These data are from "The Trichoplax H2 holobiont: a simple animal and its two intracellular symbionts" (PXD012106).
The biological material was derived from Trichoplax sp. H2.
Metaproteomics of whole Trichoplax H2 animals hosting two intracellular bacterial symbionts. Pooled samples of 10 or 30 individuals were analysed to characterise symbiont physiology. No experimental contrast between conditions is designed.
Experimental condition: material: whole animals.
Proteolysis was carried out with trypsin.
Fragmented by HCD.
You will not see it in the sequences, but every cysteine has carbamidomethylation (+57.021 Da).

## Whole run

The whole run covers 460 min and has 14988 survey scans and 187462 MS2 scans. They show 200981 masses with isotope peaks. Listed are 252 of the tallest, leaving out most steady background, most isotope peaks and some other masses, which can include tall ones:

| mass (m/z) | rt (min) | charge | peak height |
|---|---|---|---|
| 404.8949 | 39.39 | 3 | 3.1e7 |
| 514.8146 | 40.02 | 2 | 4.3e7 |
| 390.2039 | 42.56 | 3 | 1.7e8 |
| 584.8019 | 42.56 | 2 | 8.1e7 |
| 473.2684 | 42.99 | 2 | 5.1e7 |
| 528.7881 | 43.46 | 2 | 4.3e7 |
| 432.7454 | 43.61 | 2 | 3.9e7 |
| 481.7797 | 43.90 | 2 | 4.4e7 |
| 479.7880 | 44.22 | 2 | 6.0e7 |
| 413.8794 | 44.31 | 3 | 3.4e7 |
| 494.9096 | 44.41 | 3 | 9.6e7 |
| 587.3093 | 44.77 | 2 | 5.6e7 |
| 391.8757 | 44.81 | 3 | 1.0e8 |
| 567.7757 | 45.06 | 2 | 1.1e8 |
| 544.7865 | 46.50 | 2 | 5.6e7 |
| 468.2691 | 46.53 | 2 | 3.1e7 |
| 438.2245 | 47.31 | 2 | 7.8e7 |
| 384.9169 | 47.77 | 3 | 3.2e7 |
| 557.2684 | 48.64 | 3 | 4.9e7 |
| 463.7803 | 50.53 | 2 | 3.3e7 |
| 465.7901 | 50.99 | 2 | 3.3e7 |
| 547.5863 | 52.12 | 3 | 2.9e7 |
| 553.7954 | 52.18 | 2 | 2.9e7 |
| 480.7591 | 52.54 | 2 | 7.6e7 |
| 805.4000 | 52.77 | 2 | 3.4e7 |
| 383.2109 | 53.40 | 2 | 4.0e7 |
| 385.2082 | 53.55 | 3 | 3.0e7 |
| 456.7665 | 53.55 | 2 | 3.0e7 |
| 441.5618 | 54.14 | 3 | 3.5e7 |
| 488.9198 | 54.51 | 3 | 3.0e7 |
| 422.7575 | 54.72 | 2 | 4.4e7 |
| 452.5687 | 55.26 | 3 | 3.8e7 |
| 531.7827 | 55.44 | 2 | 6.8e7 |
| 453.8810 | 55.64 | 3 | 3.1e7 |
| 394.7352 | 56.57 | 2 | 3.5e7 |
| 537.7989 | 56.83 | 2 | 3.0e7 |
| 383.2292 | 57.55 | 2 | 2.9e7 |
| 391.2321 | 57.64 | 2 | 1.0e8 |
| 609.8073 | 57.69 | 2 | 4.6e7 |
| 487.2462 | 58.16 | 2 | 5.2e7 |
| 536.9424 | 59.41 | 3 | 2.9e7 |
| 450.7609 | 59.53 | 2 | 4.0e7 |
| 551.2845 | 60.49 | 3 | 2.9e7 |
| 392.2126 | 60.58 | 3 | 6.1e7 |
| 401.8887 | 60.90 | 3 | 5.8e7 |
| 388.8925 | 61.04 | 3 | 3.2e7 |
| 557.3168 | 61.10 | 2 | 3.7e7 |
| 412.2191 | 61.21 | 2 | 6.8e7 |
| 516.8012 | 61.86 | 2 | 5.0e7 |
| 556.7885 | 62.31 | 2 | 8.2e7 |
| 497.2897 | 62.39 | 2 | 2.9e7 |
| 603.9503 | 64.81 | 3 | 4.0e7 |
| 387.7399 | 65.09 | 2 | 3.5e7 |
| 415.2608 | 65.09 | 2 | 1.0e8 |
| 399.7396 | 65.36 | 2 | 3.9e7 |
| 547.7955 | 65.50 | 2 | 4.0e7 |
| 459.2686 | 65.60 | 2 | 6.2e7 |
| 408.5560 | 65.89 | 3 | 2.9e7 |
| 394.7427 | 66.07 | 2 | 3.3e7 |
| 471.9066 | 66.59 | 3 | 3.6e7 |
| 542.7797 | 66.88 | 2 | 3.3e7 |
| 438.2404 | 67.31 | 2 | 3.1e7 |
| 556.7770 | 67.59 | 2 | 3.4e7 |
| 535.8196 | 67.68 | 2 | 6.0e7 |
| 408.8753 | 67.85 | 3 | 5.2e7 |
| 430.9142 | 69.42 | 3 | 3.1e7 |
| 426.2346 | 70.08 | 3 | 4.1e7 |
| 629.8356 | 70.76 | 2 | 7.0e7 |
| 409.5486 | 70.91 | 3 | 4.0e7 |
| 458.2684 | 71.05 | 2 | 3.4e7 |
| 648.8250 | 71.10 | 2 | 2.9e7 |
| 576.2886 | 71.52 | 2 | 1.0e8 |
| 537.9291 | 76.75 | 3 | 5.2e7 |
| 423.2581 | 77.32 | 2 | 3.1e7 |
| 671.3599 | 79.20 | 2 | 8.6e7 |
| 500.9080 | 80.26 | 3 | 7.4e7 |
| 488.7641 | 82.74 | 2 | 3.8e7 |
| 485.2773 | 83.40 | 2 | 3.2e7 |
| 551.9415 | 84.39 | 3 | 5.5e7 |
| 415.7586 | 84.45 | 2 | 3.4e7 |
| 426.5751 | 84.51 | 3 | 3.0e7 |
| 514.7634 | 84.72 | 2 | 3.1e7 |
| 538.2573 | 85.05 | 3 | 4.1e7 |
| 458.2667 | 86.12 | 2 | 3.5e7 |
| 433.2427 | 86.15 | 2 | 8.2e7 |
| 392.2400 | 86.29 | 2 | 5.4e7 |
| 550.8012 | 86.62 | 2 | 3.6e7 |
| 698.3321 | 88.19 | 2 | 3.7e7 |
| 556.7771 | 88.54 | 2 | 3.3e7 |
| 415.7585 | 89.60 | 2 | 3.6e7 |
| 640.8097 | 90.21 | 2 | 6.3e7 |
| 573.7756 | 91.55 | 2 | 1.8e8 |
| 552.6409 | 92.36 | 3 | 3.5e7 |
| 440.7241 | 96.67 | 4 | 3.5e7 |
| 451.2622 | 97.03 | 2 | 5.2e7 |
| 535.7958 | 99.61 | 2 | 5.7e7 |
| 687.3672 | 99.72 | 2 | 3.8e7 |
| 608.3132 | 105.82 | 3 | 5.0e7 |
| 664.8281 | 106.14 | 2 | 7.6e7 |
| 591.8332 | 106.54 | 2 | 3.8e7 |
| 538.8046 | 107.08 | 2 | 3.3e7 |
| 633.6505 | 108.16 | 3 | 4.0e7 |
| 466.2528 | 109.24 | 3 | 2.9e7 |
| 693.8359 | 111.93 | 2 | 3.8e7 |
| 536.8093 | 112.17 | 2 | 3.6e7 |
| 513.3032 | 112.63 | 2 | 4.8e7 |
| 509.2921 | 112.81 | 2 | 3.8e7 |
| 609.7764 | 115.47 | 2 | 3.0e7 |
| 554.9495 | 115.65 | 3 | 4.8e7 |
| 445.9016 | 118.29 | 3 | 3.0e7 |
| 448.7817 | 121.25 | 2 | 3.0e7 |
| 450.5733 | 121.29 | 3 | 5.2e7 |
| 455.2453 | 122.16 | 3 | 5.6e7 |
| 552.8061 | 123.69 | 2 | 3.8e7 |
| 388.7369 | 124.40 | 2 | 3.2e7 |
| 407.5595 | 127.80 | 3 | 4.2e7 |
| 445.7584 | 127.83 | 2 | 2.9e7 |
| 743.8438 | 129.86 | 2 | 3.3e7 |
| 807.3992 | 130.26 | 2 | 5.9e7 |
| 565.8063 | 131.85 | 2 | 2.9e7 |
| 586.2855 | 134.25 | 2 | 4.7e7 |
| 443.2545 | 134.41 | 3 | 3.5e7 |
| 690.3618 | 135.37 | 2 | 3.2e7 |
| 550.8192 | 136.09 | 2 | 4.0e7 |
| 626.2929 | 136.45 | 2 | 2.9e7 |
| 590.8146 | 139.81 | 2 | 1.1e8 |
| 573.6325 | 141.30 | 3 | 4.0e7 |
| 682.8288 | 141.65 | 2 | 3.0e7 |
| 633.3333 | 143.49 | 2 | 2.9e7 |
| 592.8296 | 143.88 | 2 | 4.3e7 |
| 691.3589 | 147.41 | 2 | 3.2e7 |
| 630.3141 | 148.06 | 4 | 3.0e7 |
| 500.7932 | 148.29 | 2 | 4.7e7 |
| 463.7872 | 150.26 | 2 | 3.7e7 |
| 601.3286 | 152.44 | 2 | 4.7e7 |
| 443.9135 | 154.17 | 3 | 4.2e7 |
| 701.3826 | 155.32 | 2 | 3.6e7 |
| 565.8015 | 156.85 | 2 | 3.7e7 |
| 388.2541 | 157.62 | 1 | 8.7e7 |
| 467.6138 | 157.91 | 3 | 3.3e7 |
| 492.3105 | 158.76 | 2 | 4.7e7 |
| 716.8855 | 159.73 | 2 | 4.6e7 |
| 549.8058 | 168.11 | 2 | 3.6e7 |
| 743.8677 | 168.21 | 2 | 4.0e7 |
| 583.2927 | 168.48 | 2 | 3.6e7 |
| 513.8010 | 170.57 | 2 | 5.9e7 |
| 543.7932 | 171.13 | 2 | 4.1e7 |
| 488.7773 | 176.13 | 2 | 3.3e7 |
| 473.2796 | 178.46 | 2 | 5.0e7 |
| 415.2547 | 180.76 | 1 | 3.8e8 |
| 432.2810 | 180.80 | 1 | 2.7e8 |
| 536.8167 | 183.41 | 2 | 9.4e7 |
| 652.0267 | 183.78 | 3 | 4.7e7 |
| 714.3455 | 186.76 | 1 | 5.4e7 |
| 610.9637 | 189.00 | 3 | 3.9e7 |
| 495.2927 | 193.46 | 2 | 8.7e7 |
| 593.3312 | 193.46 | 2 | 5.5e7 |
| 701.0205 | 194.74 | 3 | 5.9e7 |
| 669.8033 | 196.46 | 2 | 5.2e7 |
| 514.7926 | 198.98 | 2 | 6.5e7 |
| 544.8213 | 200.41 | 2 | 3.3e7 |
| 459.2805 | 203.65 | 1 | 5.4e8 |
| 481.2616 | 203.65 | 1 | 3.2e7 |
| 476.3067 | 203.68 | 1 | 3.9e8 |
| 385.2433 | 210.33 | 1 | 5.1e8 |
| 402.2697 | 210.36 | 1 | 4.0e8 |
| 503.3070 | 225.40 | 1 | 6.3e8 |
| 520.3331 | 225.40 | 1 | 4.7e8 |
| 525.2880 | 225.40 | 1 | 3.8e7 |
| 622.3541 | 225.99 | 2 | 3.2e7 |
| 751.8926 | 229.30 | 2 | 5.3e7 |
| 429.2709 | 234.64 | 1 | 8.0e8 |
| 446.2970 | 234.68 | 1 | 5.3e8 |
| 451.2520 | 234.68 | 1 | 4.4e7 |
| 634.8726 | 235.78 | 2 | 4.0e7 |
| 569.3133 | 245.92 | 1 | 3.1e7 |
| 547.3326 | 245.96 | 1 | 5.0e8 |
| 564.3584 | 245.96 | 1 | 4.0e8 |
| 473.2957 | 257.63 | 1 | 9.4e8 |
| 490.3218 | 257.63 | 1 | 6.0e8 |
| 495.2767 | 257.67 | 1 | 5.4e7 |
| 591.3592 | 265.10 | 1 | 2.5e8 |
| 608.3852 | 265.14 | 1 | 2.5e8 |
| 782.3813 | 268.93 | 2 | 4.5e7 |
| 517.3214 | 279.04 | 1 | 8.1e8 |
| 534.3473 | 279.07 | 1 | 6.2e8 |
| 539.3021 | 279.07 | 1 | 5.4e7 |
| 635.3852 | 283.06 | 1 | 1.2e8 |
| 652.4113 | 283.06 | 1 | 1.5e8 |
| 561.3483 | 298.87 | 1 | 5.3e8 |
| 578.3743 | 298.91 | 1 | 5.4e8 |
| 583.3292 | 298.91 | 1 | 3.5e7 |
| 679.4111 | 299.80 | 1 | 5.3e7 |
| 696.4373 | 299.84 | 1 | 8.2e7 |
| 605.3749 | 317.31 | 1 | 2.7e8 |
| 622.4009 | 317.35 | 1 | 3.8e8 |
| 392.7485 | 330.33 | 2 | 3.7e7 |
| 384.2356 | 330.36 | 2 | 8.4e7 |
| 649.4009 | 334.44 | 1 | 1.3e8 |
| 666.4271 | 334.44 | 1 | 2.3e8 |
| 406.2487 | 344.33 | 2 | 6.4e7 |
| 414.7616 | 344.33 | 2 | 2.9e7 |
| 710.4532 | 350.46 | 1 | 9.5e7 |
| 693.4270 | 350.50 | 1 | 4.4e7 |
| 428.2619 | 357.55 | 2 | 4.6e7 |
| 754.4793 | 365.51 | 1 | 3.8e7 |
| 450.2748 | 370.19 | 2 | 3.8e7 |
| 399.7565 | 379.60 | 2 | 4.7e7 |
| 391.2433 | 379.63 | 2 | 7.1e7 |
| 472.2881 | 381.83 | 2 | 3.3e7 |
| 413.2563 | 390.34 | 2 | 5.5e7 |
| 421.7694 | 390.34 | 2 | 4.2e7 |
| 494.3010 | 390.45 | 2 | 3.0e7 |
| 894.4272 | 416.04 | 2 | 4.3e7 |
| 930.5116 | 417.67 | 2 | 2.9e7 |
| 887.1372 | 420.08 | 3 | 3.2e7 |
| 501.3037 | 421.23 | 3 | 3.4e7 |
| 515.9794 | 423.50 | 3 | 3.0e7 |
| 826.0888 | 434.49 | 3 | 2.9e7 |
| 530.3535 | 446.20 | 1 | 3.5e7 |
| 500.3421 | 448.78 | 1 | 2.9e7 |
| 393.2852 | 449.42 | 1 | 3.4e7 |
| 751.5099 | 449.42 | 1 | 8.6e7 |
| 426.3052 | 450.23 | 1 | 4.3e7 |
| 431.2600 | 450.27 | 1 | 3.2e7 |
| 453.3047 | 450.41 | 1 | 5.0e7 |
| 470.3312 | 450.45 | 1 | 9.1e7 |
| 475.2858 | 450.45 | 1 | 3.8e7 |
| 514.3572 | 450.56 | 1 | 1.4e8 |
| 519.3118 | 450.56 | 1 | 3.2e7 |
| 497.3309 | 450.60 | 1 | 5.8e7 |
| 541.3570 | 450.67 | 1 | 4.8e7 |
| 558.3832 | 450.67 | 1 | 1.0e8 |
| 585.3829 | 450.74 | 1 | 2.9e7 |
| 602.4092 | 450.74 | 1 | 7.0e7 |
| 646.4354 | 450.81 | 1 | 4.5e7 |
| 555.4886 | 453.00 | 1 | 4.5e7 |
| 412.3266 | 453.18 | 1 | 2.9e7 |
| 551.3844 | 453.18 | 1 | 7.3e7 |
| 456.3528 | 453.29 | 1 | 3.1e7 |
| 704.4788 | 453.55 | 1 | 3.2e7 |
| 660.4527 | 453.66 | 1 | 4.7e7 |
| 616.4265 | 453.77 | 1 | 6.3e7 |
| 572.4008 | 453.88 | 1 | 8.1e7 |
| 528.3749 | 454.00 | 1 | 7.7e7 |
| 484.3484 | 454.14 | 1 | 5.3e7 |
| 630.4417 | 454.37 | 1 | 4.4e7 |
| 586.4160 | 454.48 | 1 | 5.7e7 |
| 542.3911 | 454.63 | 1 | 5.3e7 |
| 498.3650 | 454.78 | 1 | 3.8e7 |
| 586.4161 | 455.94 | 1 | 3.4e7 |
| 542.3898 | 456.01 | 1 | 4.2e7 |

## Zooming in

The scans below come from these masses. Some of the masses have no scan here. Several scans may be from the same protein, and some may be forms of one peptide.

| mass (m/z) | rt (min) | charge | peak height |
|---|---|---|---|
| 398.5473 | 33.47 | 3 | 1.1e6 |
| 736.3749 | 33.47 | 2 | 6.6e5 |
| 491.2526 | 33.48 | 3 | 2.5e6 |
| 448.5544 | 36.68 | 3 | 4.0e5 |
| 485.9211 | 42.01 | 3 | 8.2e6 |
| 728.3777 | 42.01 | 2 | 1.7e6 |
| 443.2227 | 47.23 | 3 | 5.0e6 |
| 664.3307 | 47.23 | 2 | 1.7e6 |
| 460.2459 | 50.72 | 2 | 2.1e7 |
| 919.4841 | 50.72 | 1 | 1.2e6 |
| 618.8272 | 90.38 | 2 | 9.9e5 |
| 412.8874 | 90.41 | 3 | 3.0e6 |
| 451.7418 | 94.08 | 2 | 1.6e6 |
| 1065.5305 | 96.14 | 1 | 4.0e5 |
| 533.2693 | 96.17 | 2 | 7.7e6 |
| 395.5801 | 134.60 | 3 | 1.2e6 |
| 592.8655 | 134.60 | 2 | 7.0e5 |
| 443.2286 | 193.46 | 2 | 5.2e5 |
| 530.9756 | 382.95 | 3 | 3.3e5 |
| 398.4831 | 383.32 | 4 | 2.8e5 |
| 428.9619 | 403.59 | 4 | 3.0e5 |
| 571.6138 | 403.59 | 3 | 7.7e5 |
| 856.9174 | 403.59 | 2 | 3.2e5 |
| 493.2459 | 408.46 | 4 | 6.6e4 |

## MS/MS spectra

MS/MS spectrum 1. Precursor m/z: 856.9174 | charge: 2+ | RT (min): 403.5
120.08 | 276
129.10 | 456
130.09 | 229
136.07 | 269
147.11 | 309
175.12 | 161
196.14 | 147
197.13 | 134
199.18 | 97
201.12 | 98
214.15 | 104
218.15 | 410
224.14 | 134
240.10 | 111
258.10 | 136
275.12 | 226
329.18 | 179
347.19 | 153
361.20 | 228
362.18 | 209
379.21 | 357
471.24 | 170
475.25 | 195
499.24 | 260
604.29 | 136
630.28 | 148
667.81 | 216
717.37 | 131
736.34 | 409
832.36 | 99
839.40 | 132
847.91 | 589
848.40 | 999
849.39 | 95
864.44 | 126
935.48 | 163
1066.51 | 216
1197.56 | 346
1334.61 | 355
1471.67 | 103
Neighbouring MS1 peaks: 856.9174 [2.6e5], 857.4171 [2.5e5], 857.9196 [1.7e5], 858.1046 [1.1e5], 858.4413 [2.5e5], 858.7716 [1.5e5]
Best match: QIHHMMAFIEQEAK (very strong)
From: V-type proton ATPase subunit E (TRIADDRAFT_63784, B3RT30, Trichoplax adhaerens)
Ion assignments:
immonium F	120.08
y1-H2O	129.10
y1-NH3	130.09
y1	147.11
y2-NH3	201.12
a2	214.15
y2	218.15
b2-H2O	224.14
int. EQ-H2O	240.10
int. EQ	258.10
int. HH	275.12
y3-H2O	329.18
y3	347.19
b3-H2O	361.20
b3-NH3	362.18
b3	379.21
y4	475.25
b4-NH3	499.24
y5	604.29
b5-NH3	630.28
y11^2+	667.81
y6	717.37
y12^2+	736.34
b7-NH3	832.36
prec-H2O^2+	847.91
prec-NH3^2+	848.40
b7	849.39
y7	864.44
y8	935.48
y9	1066.51
y10	1197.56
y11	1334.61
y12	1471.67

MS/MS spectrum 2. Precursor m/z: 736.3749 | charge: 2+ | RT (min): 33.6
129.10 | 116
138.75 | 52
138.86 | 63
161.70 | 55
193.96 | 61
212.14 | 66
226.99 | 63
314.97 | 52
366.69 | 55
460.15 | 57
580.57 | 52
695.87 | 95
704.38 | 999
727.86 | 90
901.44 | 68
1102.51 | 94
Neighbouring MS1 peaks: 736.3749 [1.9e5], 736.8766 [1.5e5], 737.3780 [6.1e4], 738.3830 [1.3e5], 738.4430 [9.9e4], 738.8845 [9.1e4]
Best match: KIQHSNM(+15.99)LNQSR (weak)
From: V-type proton ATPase subunit E (TRIADDRAFT_63784, B3RT30, Trichoplax adhaerens), if the peptide is right
Ion assignments:
prec-CH4SO^2+	704.38
prec-NH3^2+	727.86
y8-CH4SO	901.44
y9	1102.51

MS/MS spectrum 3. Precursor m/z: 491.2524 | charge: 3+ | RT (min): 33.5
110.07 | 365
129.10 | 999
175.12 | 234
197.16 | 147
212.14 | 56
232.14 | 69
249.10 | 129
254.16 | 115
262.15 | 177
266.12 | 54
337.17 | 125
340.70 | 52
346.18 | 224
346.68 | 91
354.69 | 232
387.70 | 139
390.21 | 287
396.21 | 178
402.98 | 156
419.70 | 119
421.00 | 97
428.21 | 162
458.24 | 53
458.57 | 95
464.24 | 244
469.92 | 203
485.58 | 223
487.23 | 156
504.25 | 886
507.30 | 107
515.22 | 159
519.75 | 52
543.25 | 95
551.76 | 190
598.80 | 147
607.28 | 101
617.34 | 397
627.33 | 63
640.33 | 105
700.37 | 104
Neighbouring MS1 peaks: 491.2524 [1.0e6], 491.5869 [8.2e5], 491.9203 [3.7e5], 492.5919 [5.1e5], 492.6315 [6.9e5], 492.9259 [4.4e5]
Best match: KIQHSNM(+15.99)LNQSR (very strong)
From: V-type proton ATPase subunit E (TRIADDRAFT_63784, B3RT30, Trichoplax adhaerens)
Ion assignments:
immonium H	110.07
y1	175.12
b4^2+	254.16
y2	262.15
int. QH	266.12
b6-NH3^2+	346.18
b6^2+	354.69
y3	390.21
b7-NH3^2+	419.70
b7^2+	428.21
prec-CH4SO^3+	469.92
prec-NH3^3+	485.58
y4-NH3	487.23
y4	504.25
b4	507.30
y9-CH4SO^2+	519.75
y9-NH3^2+	543.25
y9^2+	551.76
y10-NH3^2+	607.28
y5	617.34
y6-CH4SO	700.37

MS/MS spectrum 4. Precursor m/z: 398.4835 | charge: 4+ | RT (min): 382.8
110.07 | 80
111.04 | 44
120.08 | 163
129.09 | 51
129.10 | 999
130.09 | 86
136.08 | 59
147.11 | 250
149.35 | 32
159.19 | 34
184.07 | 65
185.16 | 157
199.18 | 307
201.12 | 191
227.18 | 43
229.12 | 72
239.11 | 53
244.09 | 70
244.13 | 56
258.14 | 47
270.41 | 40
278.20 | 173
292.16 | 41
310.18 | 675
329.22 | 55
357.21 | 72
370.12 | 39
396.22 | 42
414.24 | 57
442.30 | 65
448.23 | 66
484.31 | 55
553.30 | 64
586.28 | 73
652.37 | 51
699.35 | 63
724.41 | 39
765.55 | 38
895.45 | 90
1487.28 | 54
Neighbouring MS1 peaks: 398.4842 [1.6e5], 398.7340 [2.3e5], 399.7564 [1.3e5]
Best match: LIKEVIGDAVKDYK (very strong)
From: V-type proton ATPase subunit E (TRIADDRAFT_63784, B3RT30, Trichoplax adhaerens)
Ion assignments:
y1-H2O	129.10
y1-NH3	130.09
immonium Y	136.08
y1	147.11
a2	199.18
b2	227.18
int. GDA	244.09
y2-H2O	292.16
y2	310.18
int. KEV	357.21
int. DAVK	414.24
y8^2+	448.23
b4	484.31
y4	553.30
y8	895.45

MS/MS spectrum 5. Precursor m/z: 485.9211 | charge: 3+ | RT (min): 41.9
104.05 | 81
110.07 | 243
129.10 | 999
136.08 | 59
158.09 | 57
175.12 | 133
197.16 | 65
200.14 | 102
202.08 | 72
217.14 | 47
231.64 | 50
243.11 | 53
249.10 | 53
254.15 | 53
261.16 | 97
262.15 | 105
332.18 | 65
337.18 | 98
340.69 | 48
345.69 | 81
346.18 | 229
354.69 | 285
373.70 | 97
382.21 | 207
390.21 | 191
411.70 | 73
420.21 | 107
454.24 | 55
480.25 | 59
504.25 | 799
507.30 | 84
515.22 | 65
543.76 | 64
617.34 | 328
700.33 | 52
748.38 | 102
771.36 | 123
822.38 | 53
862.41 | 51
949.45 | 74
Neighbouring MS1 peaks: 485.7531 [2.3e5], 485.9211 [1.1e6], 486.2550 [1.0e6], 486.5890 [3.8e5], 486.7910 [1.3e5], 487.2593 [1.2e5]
Relative to scan 3, the neutral mass is about 15.99 Da lighter. The peaks in common include scan 3's b4, b4^2+, b6^2+, y1, y2, y3, y4 and y5. Shifted by that mass, divided by the ion's charge: scan 3's b7^2+ to 420.21, y9^2+ to 543.76.
Best match: KIQHSNMLNQSR (very strong)
From: V-type proton ATPase subunit E (TRIADDRAFT_63784, B3RT30, Trichoplax adhaerens)
Ion assignments:
immonium M	104.05
immonium H	110.07
y1-NH3	158.09
y1	175.12
int. SN	202.08
int. NQ	243.11
b4^2+	254.15
y2	262.15
b6-H2O^2+	345.69
b6-NH3^2+	346.18
b6^2+	354.69
y3	390.21
b7-NH3^2+	411.70
b7^2+	420.21
prec-NH3^3+	480.25
y4	504.25
b4	507.30
y9^2+	543.76
y5	617.34
y6	748.38
b7-NH3	822.38
y7	862.41
y8	949.45

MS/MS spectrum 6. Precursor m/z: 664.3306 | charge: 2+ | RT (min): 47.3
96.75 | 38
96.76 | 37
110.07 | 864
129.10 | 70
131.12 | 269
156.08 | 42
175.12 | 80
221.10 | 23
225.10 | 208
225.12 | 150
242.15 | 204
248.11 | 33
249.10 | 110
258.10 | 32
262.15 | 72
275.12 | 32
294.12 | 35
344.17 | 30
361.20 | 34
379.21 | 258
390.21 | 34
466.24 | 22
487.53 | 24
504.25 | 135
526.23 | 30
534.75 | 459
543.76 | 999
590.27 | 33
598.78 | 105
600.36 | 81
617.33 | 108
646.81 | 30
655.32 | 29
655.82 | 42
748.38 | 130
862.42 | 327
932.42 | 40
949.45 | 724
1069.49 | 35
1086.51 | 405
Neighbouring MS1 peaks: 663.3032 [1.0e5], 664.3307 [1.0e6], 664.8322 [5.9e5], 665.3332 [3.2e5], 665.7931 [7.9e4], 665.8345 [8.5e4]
Compared with scan 5, the neutral mass is about 128.09 Da lighter. The peaks in common include scan 5's y2, y3, y4, y5, y6, y7, y8 and y9^2+. Shifted by that mass: that scan's b4 to 379.21 (b3 here).
Best match: IQHSNMLNQSR (very strong)
From: V-type proton ATPase subunit E (TRIADDRAFT_63784, B3RT30, Trichoplax adhaerens)
Ion assignments:
immonium H	110.07
y1	175.12
int. HS	225.10
b2-NH3	225.12
b2	242.15
y2	262.15
b3-H2O	361.20
b3	379.21
y3	390.21
b4	466.24
y4	504.25
y9-H2O^2+	534.75
y9^2+	543.76
y10-H2O^2+	598.78
y5	617.33
prec-H2O^2+	655.32
prec-NH3^2+	655.82
y6	748.38
y7	862.42
y8-NH3	932.42
y8	949.45
y9-NH3	1069.49
y9	1086.51

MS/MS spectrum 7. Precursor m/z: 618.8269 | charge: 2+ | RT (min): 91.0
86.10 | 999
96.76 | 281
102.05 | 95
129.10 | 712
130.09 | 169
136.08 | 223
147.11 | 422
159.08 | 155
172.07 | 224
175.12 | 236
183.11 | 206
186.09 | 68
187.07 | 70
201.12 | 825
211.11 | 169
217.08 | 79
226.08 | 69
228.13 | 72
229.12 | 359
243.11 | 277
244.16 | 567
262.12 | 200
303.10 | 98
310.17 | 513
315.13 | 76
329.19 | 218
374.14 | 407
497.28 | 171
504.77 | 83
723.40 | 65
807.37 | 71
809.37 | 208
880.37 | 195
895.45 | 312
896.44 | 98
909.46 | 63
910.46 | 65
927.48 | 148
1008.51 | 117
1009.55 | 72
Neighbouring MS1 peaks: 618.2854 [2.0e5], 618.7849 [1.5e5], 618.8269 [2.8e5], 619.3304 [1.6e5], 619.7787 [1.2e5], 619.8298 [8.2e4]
Relative to scan 4, this peptide measures about 354.27 Da lighter. The peaks in common include that scan's y1, y2 and y8.
Best match: EVIGDAVKDYK (very strong)
From: V-type proton ATPase subunit E (TRIADDRAFT_63784, B3RT30, Trichoplax adhaerens)
Ion assignments:
immonium L/I	86.10
a1	102.05
y1-H2O	129.10
y1-NH3	130.09
immonium Y	136.08
y1	147.11
int. DA-CO	159.08
int. DA	187.07
a2	201.12
b2-H2O	211.11
b2	229.12
y2	310.17
y9^2+	504.77
y6	723.40
y8	895.45
b9-H2O	909.46
b9-NH3	910.46
b9	927.48

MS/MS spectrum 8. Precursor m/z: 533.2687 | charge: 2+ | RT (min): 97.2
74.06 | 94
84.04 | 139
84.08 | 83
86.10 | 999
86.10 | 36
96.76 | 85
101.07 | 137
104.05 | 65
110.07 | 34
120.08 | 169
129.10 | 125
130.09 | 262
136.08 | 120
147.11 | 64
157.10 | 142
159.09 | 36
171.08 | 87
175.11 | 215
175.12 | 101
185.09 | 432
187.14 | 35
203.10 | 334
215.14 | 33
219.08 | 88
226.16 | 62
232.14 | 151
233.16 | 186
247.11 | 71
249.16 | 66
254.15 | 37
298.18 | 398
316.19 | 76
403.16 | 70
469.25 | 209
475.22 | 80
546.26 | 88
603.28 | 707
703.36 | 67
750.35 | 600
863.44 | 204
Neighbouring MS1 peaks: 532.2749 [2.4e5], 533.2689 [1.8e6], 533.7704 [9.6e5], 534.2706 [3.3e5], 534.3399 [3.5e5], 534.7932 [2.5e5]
Best match: TTLFGANEGR (very strong)
From: V-type proton ATPase subunit E (TRIADDRAFT_63784, B3RT30, Trichoplax adhaerens)
Ion assignments:
a1	74.06
immonium E-H2O	84.04
immonium L/I	86.10
immonium F	120.08
a2	175.11
y1	175.12
b2-H2O	185.09
int. TL-CO	187.14
b2	203.10
int. TL	215.14
y2	232.14
b3-H2O	298.18
b3	316.19
y4	475.22
y5	546.26
y6	603.28
y7	750.35
y8	863.44

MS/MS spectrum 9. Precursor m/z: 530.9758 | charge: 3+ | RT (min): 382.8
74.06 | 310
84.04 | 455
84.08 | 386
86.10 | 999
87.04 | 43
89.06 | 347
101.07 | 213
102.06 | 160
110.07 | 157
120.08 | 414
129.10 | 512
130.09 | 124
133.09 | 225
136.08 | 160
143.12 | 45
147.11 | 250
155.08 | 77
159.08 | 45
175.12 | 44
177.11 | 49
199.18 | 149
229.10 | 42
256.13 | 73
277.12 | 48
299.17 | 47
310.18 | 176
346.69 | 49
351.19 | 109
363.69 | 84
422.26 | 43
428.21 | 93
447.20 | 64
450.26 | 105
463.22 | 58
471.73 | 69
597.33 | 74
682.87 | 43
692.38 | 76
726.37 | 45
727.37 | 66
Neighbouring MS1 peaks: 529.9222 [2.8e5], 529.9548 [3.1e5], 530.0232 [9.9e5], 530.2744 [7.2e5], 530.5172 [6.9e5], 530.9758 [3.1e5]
Best match: LIKEVIGDAVKDYK (weak)
From: V-type proton ATPase subunit E (TRIADDRAFT_63784, B3RT30, Trichoplax adhaerens), if the peptide is right
Ion assignments:
y1^2+	74.06
immonium E-H2O	84.04
immonium K-NH3	84.08
immonium L/I	86.10
immonium E	102.06
y1-H2O	129.10
y1-NH3	130.09
immonium Y	136.08
y1	147.11
a2	199.18
y2	310.18
y12^2+	682.87

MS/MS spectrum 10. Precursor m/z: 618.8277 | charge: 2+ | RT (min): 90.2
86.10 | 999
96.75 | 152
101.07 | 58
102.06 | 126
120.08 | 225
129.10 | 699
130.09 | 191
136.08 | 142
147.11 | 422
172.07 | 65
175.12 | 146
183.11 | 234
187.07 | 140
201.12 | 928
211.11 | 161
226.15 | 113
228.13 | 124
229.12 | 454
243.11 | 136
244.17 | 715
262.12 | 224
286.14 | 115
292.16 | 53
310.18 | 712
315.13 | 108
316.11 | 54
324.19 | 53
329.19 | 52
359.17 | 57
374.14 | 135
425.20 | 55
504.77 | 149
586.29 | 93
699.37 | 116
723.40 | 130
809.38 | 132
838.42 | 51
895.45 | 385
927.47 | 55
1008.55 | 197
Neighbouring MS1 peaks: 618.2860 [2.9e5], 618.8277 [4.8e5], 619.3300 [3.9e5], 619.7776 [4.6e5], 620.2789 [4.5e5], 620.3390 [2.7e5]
Same precursor as scan 7. Shared peaks include that scan's b2, b9, y1, y2, y6, y8 and y9^2+.
Best match: EVIGDAVKDYK (very strong)
From: V-type proton ATPase subunit E (TRIADDRAFT_63784, B3RT30, Trichoplax adhaerens)
Ion assignments:
immonium L/I	86.10
a1	102.06
y1-H2O	129.10
y1-NH3	130.09
immonium Y	136.08
y1	147.11
int. DA	187.07
a2	201.12
b2-H2O	211.11
b2	229.12
int. IGD	286.14
y2-H2O	292.16
y2	310.18
b3-H2O	324.19
y3	425.20
y9^2+	504.77
y6	723.40
y7	838.42
y8	895.45
b9	927.47

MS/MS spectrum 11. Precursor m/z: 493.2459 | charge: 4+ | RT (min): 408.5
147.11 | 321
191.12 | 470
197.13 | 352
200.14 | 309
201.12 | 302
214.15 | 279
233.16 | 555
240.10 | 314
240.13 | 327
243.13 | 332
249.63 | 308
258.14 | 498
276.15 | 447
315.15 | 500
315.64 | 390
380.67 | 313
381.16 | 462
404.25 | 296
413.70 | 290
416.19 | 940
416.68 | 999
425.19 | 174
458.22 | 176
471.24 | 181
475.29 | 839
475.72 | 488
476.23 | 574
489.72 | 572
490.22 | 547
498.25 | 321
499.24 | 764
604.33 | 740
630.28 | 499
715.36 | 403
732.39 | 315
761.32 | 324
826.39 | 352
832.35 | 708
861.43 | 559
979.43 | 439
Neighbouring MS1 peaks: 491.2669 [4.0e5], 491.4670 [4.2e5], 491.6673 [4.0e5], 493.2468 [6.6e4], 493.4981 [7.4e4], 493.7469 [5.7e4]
Relative to scan 1, this peptide measures about 257.13 Da heavier. Recurring here: that scan's y1. Shifted by that mass: scan 1's y2 to 475.29 (y4 here), y3 to 604.33 (y5 here), y4 to 732.39 (y6 here), y5 to 861.43 (y7 here).
Best match: QIHHMMAFIEQEAKEK (very strong)
From: V-type proton ATPase subunit E (TRIADDRAFT_63784, B3RT30, Trichoplax adhaerens)
Ion assignments:
y1	147.11
int. AK	200.14
a2	214.15
int. IE	243.13
b4-H2O^2+	249.63
y2-H2O	258.14
y2	276.15
b5-H2O^2+	315.15
b5-NH3^2+	315.64
b6-H2O^2+	380.67
b6-NH3^2+	381.16
y3	404.25
b7-H2O^2+	416.19
b7-NH3^2+	416.68
b7^2+	425.19
int. EAKE	458.22
y4	475.29
b8-H2O^2+	489.72
b8-NH3^2+	490.22
b4-H2O	498.25
y5	604.33
b5-NH3	630.28
y6-NH3	715.36
y6	732.39
b6-NH3	761.32
b7-NH3	832.35
y7	861.43
b8-NH3	979.43

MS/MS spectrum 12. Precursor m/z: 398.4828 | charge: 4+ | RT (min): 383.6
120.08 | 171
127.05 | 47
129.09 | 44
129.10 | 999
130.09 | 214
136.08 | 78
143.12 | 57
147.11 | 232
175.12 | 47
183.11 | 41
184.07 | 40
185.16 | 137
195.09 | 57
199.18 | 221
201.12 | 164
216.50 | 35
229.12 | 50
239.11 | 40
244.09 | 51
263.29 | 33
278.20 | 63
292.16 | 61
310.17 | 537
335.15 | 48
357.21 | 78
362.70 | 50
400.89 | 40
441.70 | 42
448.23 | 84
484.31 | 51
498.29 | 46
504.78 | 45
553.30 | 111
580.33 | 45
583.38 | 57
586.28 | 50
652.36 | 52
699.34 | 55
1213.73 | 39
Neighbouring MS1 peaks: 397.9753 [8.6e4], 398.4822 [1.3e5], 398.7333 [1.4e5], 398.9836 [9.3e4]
The same precursor as scan 4. Recurring here: that scan's b4, y1, y2, y4 and y8^2+.
Best match: LIKEVIGDAVKDYK (very strong)
From: V-type proton ATPase subunit E (TRIADDRAFT_63784, B3RT30, Trichoplax adhaerens)
Ion assignments:
y1-H2O	129.10
y1-NH3	130.09
immonium Y	136.08
y1	147.11
a2	199.18
int. GDA	244.09
y2-H2O	292.16
y2	310.17
int. KEV	357.21
y8^2+	448.23
b4	484.31
y9^2+	504.78
y4	553.30
b5	583.38
y5	652.36

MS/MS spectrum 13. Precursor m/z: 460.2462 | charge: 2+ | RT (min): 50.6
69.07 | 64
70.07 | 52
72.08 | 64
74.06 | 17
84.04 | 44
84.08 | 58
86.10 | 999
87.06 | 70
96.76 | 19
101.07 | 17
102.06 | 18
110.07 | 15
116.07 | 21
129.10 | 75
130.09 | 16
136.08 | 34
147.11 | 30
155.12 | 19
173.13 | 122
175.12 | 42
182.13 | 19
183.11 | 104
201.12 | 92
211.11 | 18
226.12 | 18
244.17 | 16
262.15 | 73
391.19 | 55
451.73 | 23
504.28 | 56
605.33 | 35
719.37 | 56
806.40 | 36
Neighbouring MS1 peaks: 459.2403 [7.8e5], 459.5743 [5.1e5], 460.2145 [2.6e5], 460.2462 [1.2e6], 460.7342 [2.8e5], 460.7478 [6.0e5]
Best match: ISNTLESR (very strong)
From: V-type proton ATPase subunit E (TRIADDRAFT_63784, B3RT30, Trichoplax adhaerens)
Ion assignments:
immonium T	74.06
immonium E-H2O	84.04
immonium L/I	86.10
immonium N	87.06
immonium E	102.06
a2	173.13
y1	175.12
b2-H2O	183.11
b2	201.12
y2	262.15
y3	391.19
prec-NH3^2+	451.73
y4	504.28
y5	605.33
y6	719.37
y7	806.40

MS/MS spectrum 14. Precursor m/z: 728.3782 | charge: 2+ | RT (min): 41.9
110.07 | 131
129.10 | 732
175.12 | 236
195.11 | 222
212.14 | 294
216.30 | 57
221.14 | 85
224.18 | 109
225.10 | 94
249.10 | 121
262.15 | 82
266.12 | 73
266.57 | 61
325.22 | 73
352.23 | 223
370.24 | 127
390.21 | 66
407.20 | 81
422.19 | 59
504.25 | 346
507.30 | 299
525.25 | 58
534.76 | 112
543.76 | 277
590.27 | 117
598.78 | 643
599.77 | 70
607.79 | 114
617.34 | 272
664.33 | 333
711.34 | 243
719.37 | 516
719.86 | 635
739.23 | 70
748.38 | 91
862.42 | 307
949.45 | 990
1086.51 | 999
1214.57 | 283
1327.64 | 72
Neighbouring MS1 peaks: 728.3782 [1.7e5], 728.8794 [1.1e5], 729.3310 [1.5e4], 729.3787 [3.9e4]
The same neutral mass as scan 5, in a different charge state and at about the same time. The peaks in common include that scan's y2, y3, y4, y5, y6, y7, y8 and y9^2+.
Best match: KIQHSNMLNQSR (very strong)
From: V-type proton ATPase subunit E (TRIADDRAFT_63784, B3RT30, Trichoplax adhaerens)
Ion assignments:
immonium H	110.07
y1	175.12
b2-H2O	224.18
int. HS	225.10
y2	262.15
int. QH	266.12
b3-H2O	352.23
b3	370.24
y3	390.21
y4	504.25
b4	507.30
b9-NH3^2+	525.25
y9-H2O^2+	534.76
y9^2+	543.76
y10-H2O^2+	598.78
y10^2+	607.79
y5	617.34
y11^2+	664.33
prec-H2O^2+	719.37
prec-NH3^2+	719.86
y6	748.38
y7	862.42
y8	949.45
y9	1086.51
y10	1214.57
y11	1327.64

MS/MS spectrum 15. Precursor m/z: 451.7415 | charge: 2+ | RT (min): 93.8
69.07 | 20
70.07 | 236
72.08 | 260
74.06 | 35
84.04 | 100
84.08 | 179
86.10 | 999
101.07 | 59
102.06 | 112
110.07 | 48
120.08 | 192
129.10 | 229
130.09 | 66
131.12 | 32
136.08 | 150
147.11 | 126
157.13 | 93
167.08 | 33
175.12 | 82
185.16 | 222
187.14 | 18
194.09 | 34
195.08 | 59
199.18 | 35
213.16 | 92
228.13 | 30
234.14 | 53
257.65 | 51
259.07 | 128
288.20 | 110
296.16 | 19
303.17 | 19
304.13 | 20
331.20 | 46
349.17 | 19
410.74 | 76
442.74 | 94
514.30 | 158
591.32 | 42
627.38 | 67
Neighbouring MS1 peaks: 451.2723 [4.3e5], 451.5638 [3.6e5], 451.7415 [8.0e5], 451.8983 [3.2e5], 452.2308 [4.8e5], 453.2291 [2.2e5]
Best match: QM(+15.99)LPEIR (strong)
From: V-type proton ATPase subunit E (TRIADDRAFT_63784, B3RT30, Trichoplax adhaerens)
Ion assignments:
immonium P	70.07
immonium E-H2O	84.04
immonium L/I	86.10
a1	101.07
immonium E	102.06
y1	175.12
y4^2+	257.65
b2-NH3	259.07
y2	288.20
prec-H2O^2+	442.74
y4	514.30
y5	627.38

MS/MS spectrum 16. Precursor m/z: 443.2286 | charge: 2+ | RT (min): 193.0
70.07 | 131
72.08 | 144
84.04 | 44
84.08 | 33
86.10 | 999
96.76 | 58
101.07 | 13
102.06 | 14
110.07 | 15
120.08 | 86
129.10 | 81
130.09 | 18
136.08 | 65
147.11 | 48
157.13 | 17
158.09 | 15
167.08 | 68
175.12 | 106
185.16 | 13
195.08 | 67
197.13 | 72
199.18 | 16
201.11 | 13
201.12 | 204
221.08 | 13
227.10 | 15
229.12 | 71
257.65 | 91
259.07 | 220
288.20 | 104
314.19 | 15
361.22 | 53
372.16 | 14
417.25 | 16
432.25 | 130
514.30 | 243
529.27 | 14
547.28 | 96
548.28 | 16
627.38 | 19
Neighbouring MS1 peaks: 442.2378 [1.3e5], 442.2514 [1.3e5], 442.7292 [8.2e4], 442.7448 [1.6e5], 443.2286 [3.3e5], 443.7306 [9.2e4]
Against scan 15, the neutral mass is about 17.03 Da lighter. The peaks in common include that scan's y1, y2, y4, y4^2+ and y5.
Best match: (-17.03)-QM(+15.99)LPEIR (very strong)
From: V-type proton ATPase subunit E (TRIADDRAFT_63784, B3RT30, Trichoplax adhaerens)
Ion assignments:
immonium P	70.07
a1	84.04
immonium L/I	86.10
immonium Q	101.07
immonium E	102.06
y1-NH3	158.09
y1	175.12
b2-CH4SO	195.08
int. PE	227.10
y4^2+	257.65
b2	259.07
y2	288.20
y5^2+	314.19
b3	372.16
y3	417.25
y4	514.30
y5	627.38

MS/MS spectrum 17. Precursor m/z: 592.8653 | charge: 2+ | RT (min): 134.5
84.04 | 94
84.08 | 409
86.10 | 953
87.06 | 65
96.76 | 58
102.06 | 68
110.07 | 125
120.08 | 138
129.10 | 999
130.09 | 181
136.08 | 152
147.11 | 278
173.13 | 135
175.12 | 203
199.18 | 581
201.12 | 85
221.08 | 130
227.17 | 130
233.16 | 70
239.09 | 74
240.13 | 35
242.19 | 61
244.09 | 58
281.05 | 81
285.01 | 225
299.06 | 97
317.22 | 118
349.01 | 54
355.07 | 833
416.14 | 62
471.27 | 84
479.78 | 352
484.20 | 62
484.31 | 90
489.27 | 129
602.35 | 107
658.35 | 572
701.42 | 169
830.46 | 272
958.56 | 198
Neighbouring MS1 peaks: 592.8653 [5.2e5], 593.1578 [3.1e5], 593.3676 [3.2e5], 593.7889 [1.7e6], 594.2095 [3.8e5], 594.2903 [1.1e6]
Against scan 4, the neutral mass is about 406.19 Da lighter. Recurring here: that scan's b2, b4 and y1. Shifted by that mass: that scan's y8 to 489.27 (y5 here).
Best match: LIKEVIGDAVK (very strong)
From: V-type proton ATPase subunit E (TRIADDRAFT_63784, B3RT30, Trichoplax adhaerens)
Ion assignments:
immonium E-H2O	84.04
immonium K-NH3	84.08
immonium L/I	86.10
immonium E	102.06
y1-H2O	129.10
y1-NH3	130.09
y1	147.11
a2	199.18
b2	227.17
int. IK	242.19
int. GDA	244.09
y3	317.22
y9-NH3^2+	471.27
y9^2+	479.78
b4	484.31
y5	489.27
y6	602.35
y7	701.42
y8	830.46
y9	958.56

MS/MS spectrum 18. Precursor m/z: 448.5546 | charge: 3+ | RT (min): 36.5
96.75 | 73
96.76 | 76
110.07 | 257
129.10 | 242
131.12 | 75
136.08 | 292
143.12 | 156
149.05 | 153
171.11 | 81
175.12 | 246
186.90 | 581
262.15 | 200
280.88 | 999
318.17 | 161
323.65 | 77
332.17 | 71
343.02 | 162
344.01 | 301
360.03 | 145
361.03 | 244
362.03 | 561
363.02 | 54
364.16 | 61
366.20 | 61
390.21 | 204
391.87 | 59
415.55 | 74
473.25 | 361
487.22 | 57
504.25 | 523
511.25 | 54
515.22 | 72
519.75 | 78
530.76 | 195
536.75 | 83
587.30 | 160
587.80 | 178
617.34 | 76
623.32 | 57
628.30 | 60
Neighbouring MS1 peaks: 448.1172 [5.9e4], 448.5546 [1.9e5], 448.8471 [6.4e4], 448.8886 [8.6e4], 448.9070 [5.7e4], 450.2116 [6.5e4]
Compared with scan 6, the neutral mass is about 16.00 Da heavier. The peaks in common include that scan's y1, y2, y3, y4 and y5.
Best match: IQHSNM(+15.99)LNQSR (very strong)
From: V-type proton ATPase subunit E (TRIADDRAFT_63784, B3RT30, Trichoplax adhaerens)
Ion assignments:
immonium H	110.07
y1	175.12
y2	262.15
b6^2+	364.16
y3	390.21
y4-NH3	487.22
y4	504.25
y5	617.34

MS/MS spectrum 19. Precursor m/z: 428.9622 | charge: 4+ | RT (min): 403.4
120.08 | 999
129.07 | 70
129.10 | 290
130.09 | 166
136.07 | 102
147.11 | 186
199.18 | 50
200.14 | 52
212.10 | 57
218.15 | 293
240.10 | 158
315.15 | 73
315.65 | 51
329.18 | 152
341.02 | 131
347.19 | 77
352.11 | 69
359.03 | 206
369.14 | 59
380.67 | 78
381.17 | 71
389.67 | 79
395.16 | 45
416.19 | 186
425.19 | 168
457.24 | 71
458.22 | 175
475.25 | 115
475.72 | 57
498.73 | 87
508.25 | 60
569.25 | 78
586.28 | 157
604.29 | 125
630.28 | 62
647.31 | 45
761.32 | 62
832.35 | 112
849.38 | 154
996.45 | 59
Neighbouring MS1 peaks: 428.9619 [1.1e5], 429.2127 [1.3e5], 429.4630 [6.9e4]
The same neutral mass as scan 1, at another charge and at about the same time. The peaks in common include that scan's b7, y1, y2, y3, y4 and y5.
Best match: QIHHMMAFIEQEAK (very strong)
From: V-type proton ATPase subunit E (TRIADDRAFT_63784, B3RT30, Trichoplax adhaerens)
Ion assignments:
immonium F	120.08
y1-H2O	129.10
y1-NH3	130.09
y1	147.11
y2-H2O	200.14
y2	218.15
b5-H2O^2+	315.15
b5-NH3^2+	315.65
y3-H2O	329.18
y3	347.19
b6-H2O^2+	380.67
b6-NH3^2+	381.17
b6^2+	389.67
b7-H2O^2+	416.19
b7^2+	425.19
y4-H2O	457.24
y4-NH3	458.22
y4	475.25
b8^2+	498.73
y5-H2O	586.28
y5	604.29
b5-NH3	630.28
b5	647.31
b6-NH3	761.32
b7-NH3	832.35
b7	849.38
b8	996.45

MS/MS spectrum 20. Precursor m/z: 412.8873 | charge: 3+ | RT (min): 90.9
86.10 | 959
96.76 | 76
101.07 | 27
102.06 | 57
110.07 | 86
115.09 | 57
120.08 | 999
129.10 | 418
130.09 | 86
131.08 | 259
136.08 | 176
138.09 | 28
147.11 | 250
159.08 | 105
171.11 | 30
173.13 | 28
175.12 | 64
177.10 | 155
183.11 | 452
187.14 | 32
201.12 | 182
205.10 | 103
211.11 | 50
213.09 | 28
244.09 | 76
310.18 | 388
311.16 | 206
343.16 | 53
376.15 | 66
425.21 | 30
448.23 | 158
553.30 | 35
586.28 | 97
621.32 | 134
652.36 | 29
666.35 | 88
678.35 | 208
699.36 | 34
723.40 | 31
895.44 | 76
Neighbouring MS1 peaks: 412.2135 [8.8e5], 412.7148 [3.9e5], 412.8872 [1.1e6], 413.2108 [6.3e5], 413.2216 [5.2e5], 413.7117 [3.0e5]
Same neutral mass as scan 10, at another charge. The peaks in common include that scan's y1, y2, y3, y6 and y8.
Best match: EVIGDAVKDYK (very strong)
From: V-type proton ATPase subunit E (TRIADDRAFT_63784, B3RT30, Trichoplax adhaerens)
Ion assignments:
immonium L/I	86.10
a1	102.06
y1-H2O	129.10
y1-NH3	130.09
immonium Y	136.08
y1	147.11
int. IG	171.11
a2	201.12
b2-H2O	211.11
int. GDA	244.09
y2	310.18
int. GDAV	343.16
y3	425.21
y8^2+	448.23
y4	553.30
y5	652.36
b7-H2O	666.35
y6	723.40
y8	895.44

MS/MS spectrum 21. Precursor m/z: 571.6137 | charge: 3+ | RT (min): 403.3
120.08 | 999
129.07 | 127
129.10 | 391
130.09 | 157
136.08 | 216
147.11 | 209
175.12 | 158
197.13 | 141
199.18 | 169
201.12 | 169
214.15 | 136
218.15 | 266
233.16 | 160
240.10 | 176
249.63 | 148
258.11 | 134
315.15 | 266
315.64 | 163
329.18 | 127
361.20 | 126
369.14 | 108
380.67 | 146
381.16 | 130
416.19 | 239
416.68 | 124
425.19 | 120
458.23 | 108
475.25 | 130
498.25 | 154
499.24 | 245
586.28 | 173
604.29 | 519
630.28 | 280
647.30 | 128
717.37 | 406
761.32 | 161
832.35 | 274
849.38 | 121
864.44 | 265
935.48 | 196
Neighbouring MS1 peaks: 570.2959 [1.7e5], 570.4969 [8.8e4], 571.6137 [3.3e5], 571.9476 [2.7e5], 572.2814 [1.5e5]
Same neutral mass as scan 19, in a different charge state and at about the same time. Recurring here: scan 19's b5, b7, b7^2+, y1, y2, y4 and y5.
Best match: QIHHMMAFIEQEAK (very strong)
From: V-type proton ATPase subunit E (TRIADDRAFT_63784, B3RT30, Trichoplax adhaerens)
Ion assignments:
immonium F	120.08
y1-H2O	129.10
y1-NH3	130.09
y1	147.11
y2-NH3	201.12
a2	214.15
y2	218.15
int. EQ-H2O	240.10
b4-H2O^2+	249.63
int. EQ	258.11
b5-H2O^2+	315.15
b5-NH3^2+	315.64
y3-H2O	329.18
b3-H2O	361.20
b6-H2O^2+	380.67
b6-NH3^2+	381.16
b7-H2O^2+	416.19
b7-NH3^2+	416.68
b7^2+	425.19
y4-NH3	458.23
y4	475.25
b4-H2O	498.25
b4-NH3	499.24
y5-H2O	586.28
y5	604.29
b5-NH3	630.28
b5	647.30
y6	717.37
b6-NH3	761.32
b7-NH3	832.35
b7	849.38
y7	864.44
y8	935.48

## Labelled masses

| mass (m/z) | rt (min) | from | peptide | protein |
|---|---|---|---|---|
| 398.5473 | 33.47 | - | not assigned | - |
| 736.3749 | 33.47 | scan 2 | KIQHSNM(+15.99)LNQSR (uncertain) | V-type proton ATPase subunit E (B3RT30), if the peptide is right |
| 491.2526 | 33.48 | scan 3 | KIQHSNM(+15.99)LNQSR | V-type proton ATPase subunit E (B3RT30) |
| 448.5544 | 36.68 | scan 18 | IQHSNM(+15.99)LNQSR | V-type proton ATPase subunit E (B3RT30) |
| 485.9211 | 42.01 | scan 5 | KIQHSNMLNQSR | V-type proton ATPase subunit E (B3RT30) |
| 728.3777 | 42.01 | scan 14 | KIQHSNMLNQSR | V-type proton ATPase subunit E (B3RT30) |
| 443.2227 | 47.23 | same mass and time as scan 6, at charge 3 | IQHSNMLNQSR | V-type proton ATPase subunit E (B3RT30) |
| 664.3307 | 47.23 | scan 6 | IQHSNMLNQSR | V-type proton ATPase subunit E (B3RT30) |
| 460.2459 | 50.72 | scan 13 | ISNTLESR | V-type proton ATPase subunit E (B3RT30) |
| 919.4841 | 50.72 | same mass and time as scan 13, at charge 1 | ISNTLESR | V-type proton ATPase subunit E (B3RT30) |
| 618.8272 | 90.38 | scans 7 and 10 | EVIGDAVKDYK | V-type proton ATPase subunit E (B3RT30) |
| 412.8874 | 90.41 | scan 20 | EVIGDAVKDYK | V-type proton ATPase subunit E (B3RT30) |
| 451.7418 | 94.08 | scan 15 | QM(+15.99)LPEIR | V-type proton ATPase subunit E (B3RT30) |
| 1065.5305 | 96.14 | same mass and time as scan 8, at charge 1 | TTLFGANEGR | V-type proton ATPase subunit E (B3RT30) |
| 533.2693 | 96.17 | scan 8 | TTLFGANEGR | V-type proton ATPase subunit E (B3RT30) |
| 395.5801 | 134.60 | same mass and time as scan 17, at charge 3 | LIKEVIGDAVK | V-type proton ATPase subunit E (B3RT30) |
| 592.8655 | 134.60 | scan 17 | LIKEVIGDAVK | V-type proton ATPase subunit E (B3RT30) |
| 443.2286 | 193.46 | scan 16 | (-17.03)-QM(+15.99)LPEIR | V-type proton ATPase subunit E (B3RT30) |
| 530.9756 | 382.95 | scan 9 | LIKEVIGDAVKDYK (uncertain) | V-type proton ATPase subunit E (B3RT30), if the peptide is right |
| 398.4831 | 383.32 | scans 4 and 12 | LIKEVIGDAVKDYK | V-type proton ATPase subunit E (B3RT30) |
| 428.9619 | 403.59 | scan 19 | QIHHMMAFIEQEAK | V-type proton ATPase subunit E (B3RT30) |
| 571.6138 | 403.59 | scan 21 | QIHHMMAFIEQEAK | V-type proton ATPase subunit E (B3RT30) |
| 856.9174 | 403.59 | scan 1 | QIHHMMAFIEQEAK | V-type proton ATPase subunit E (B3RT30) |
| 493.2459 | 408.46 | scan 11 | QIHHMMAFIEQEAKEK | V-type proton ATPase subunit E (B3RT30) |

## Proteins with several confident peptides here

- Scans 1, 3, 4, 5, 6, 7, 8, 10, 11, 12, 13, 14, 15, 16, 17, 18, 19, 20 and 21: 10 peptides of V-type proton ATPase subunit E (TRIADDRAFT_63784, B3RT30, Trichoplax adhaerens). These scans cover residues 11-26, 69-80, 143-156, 192-199 and 206-222 of its 226 residues. Scans 2 and 9 may belong here too.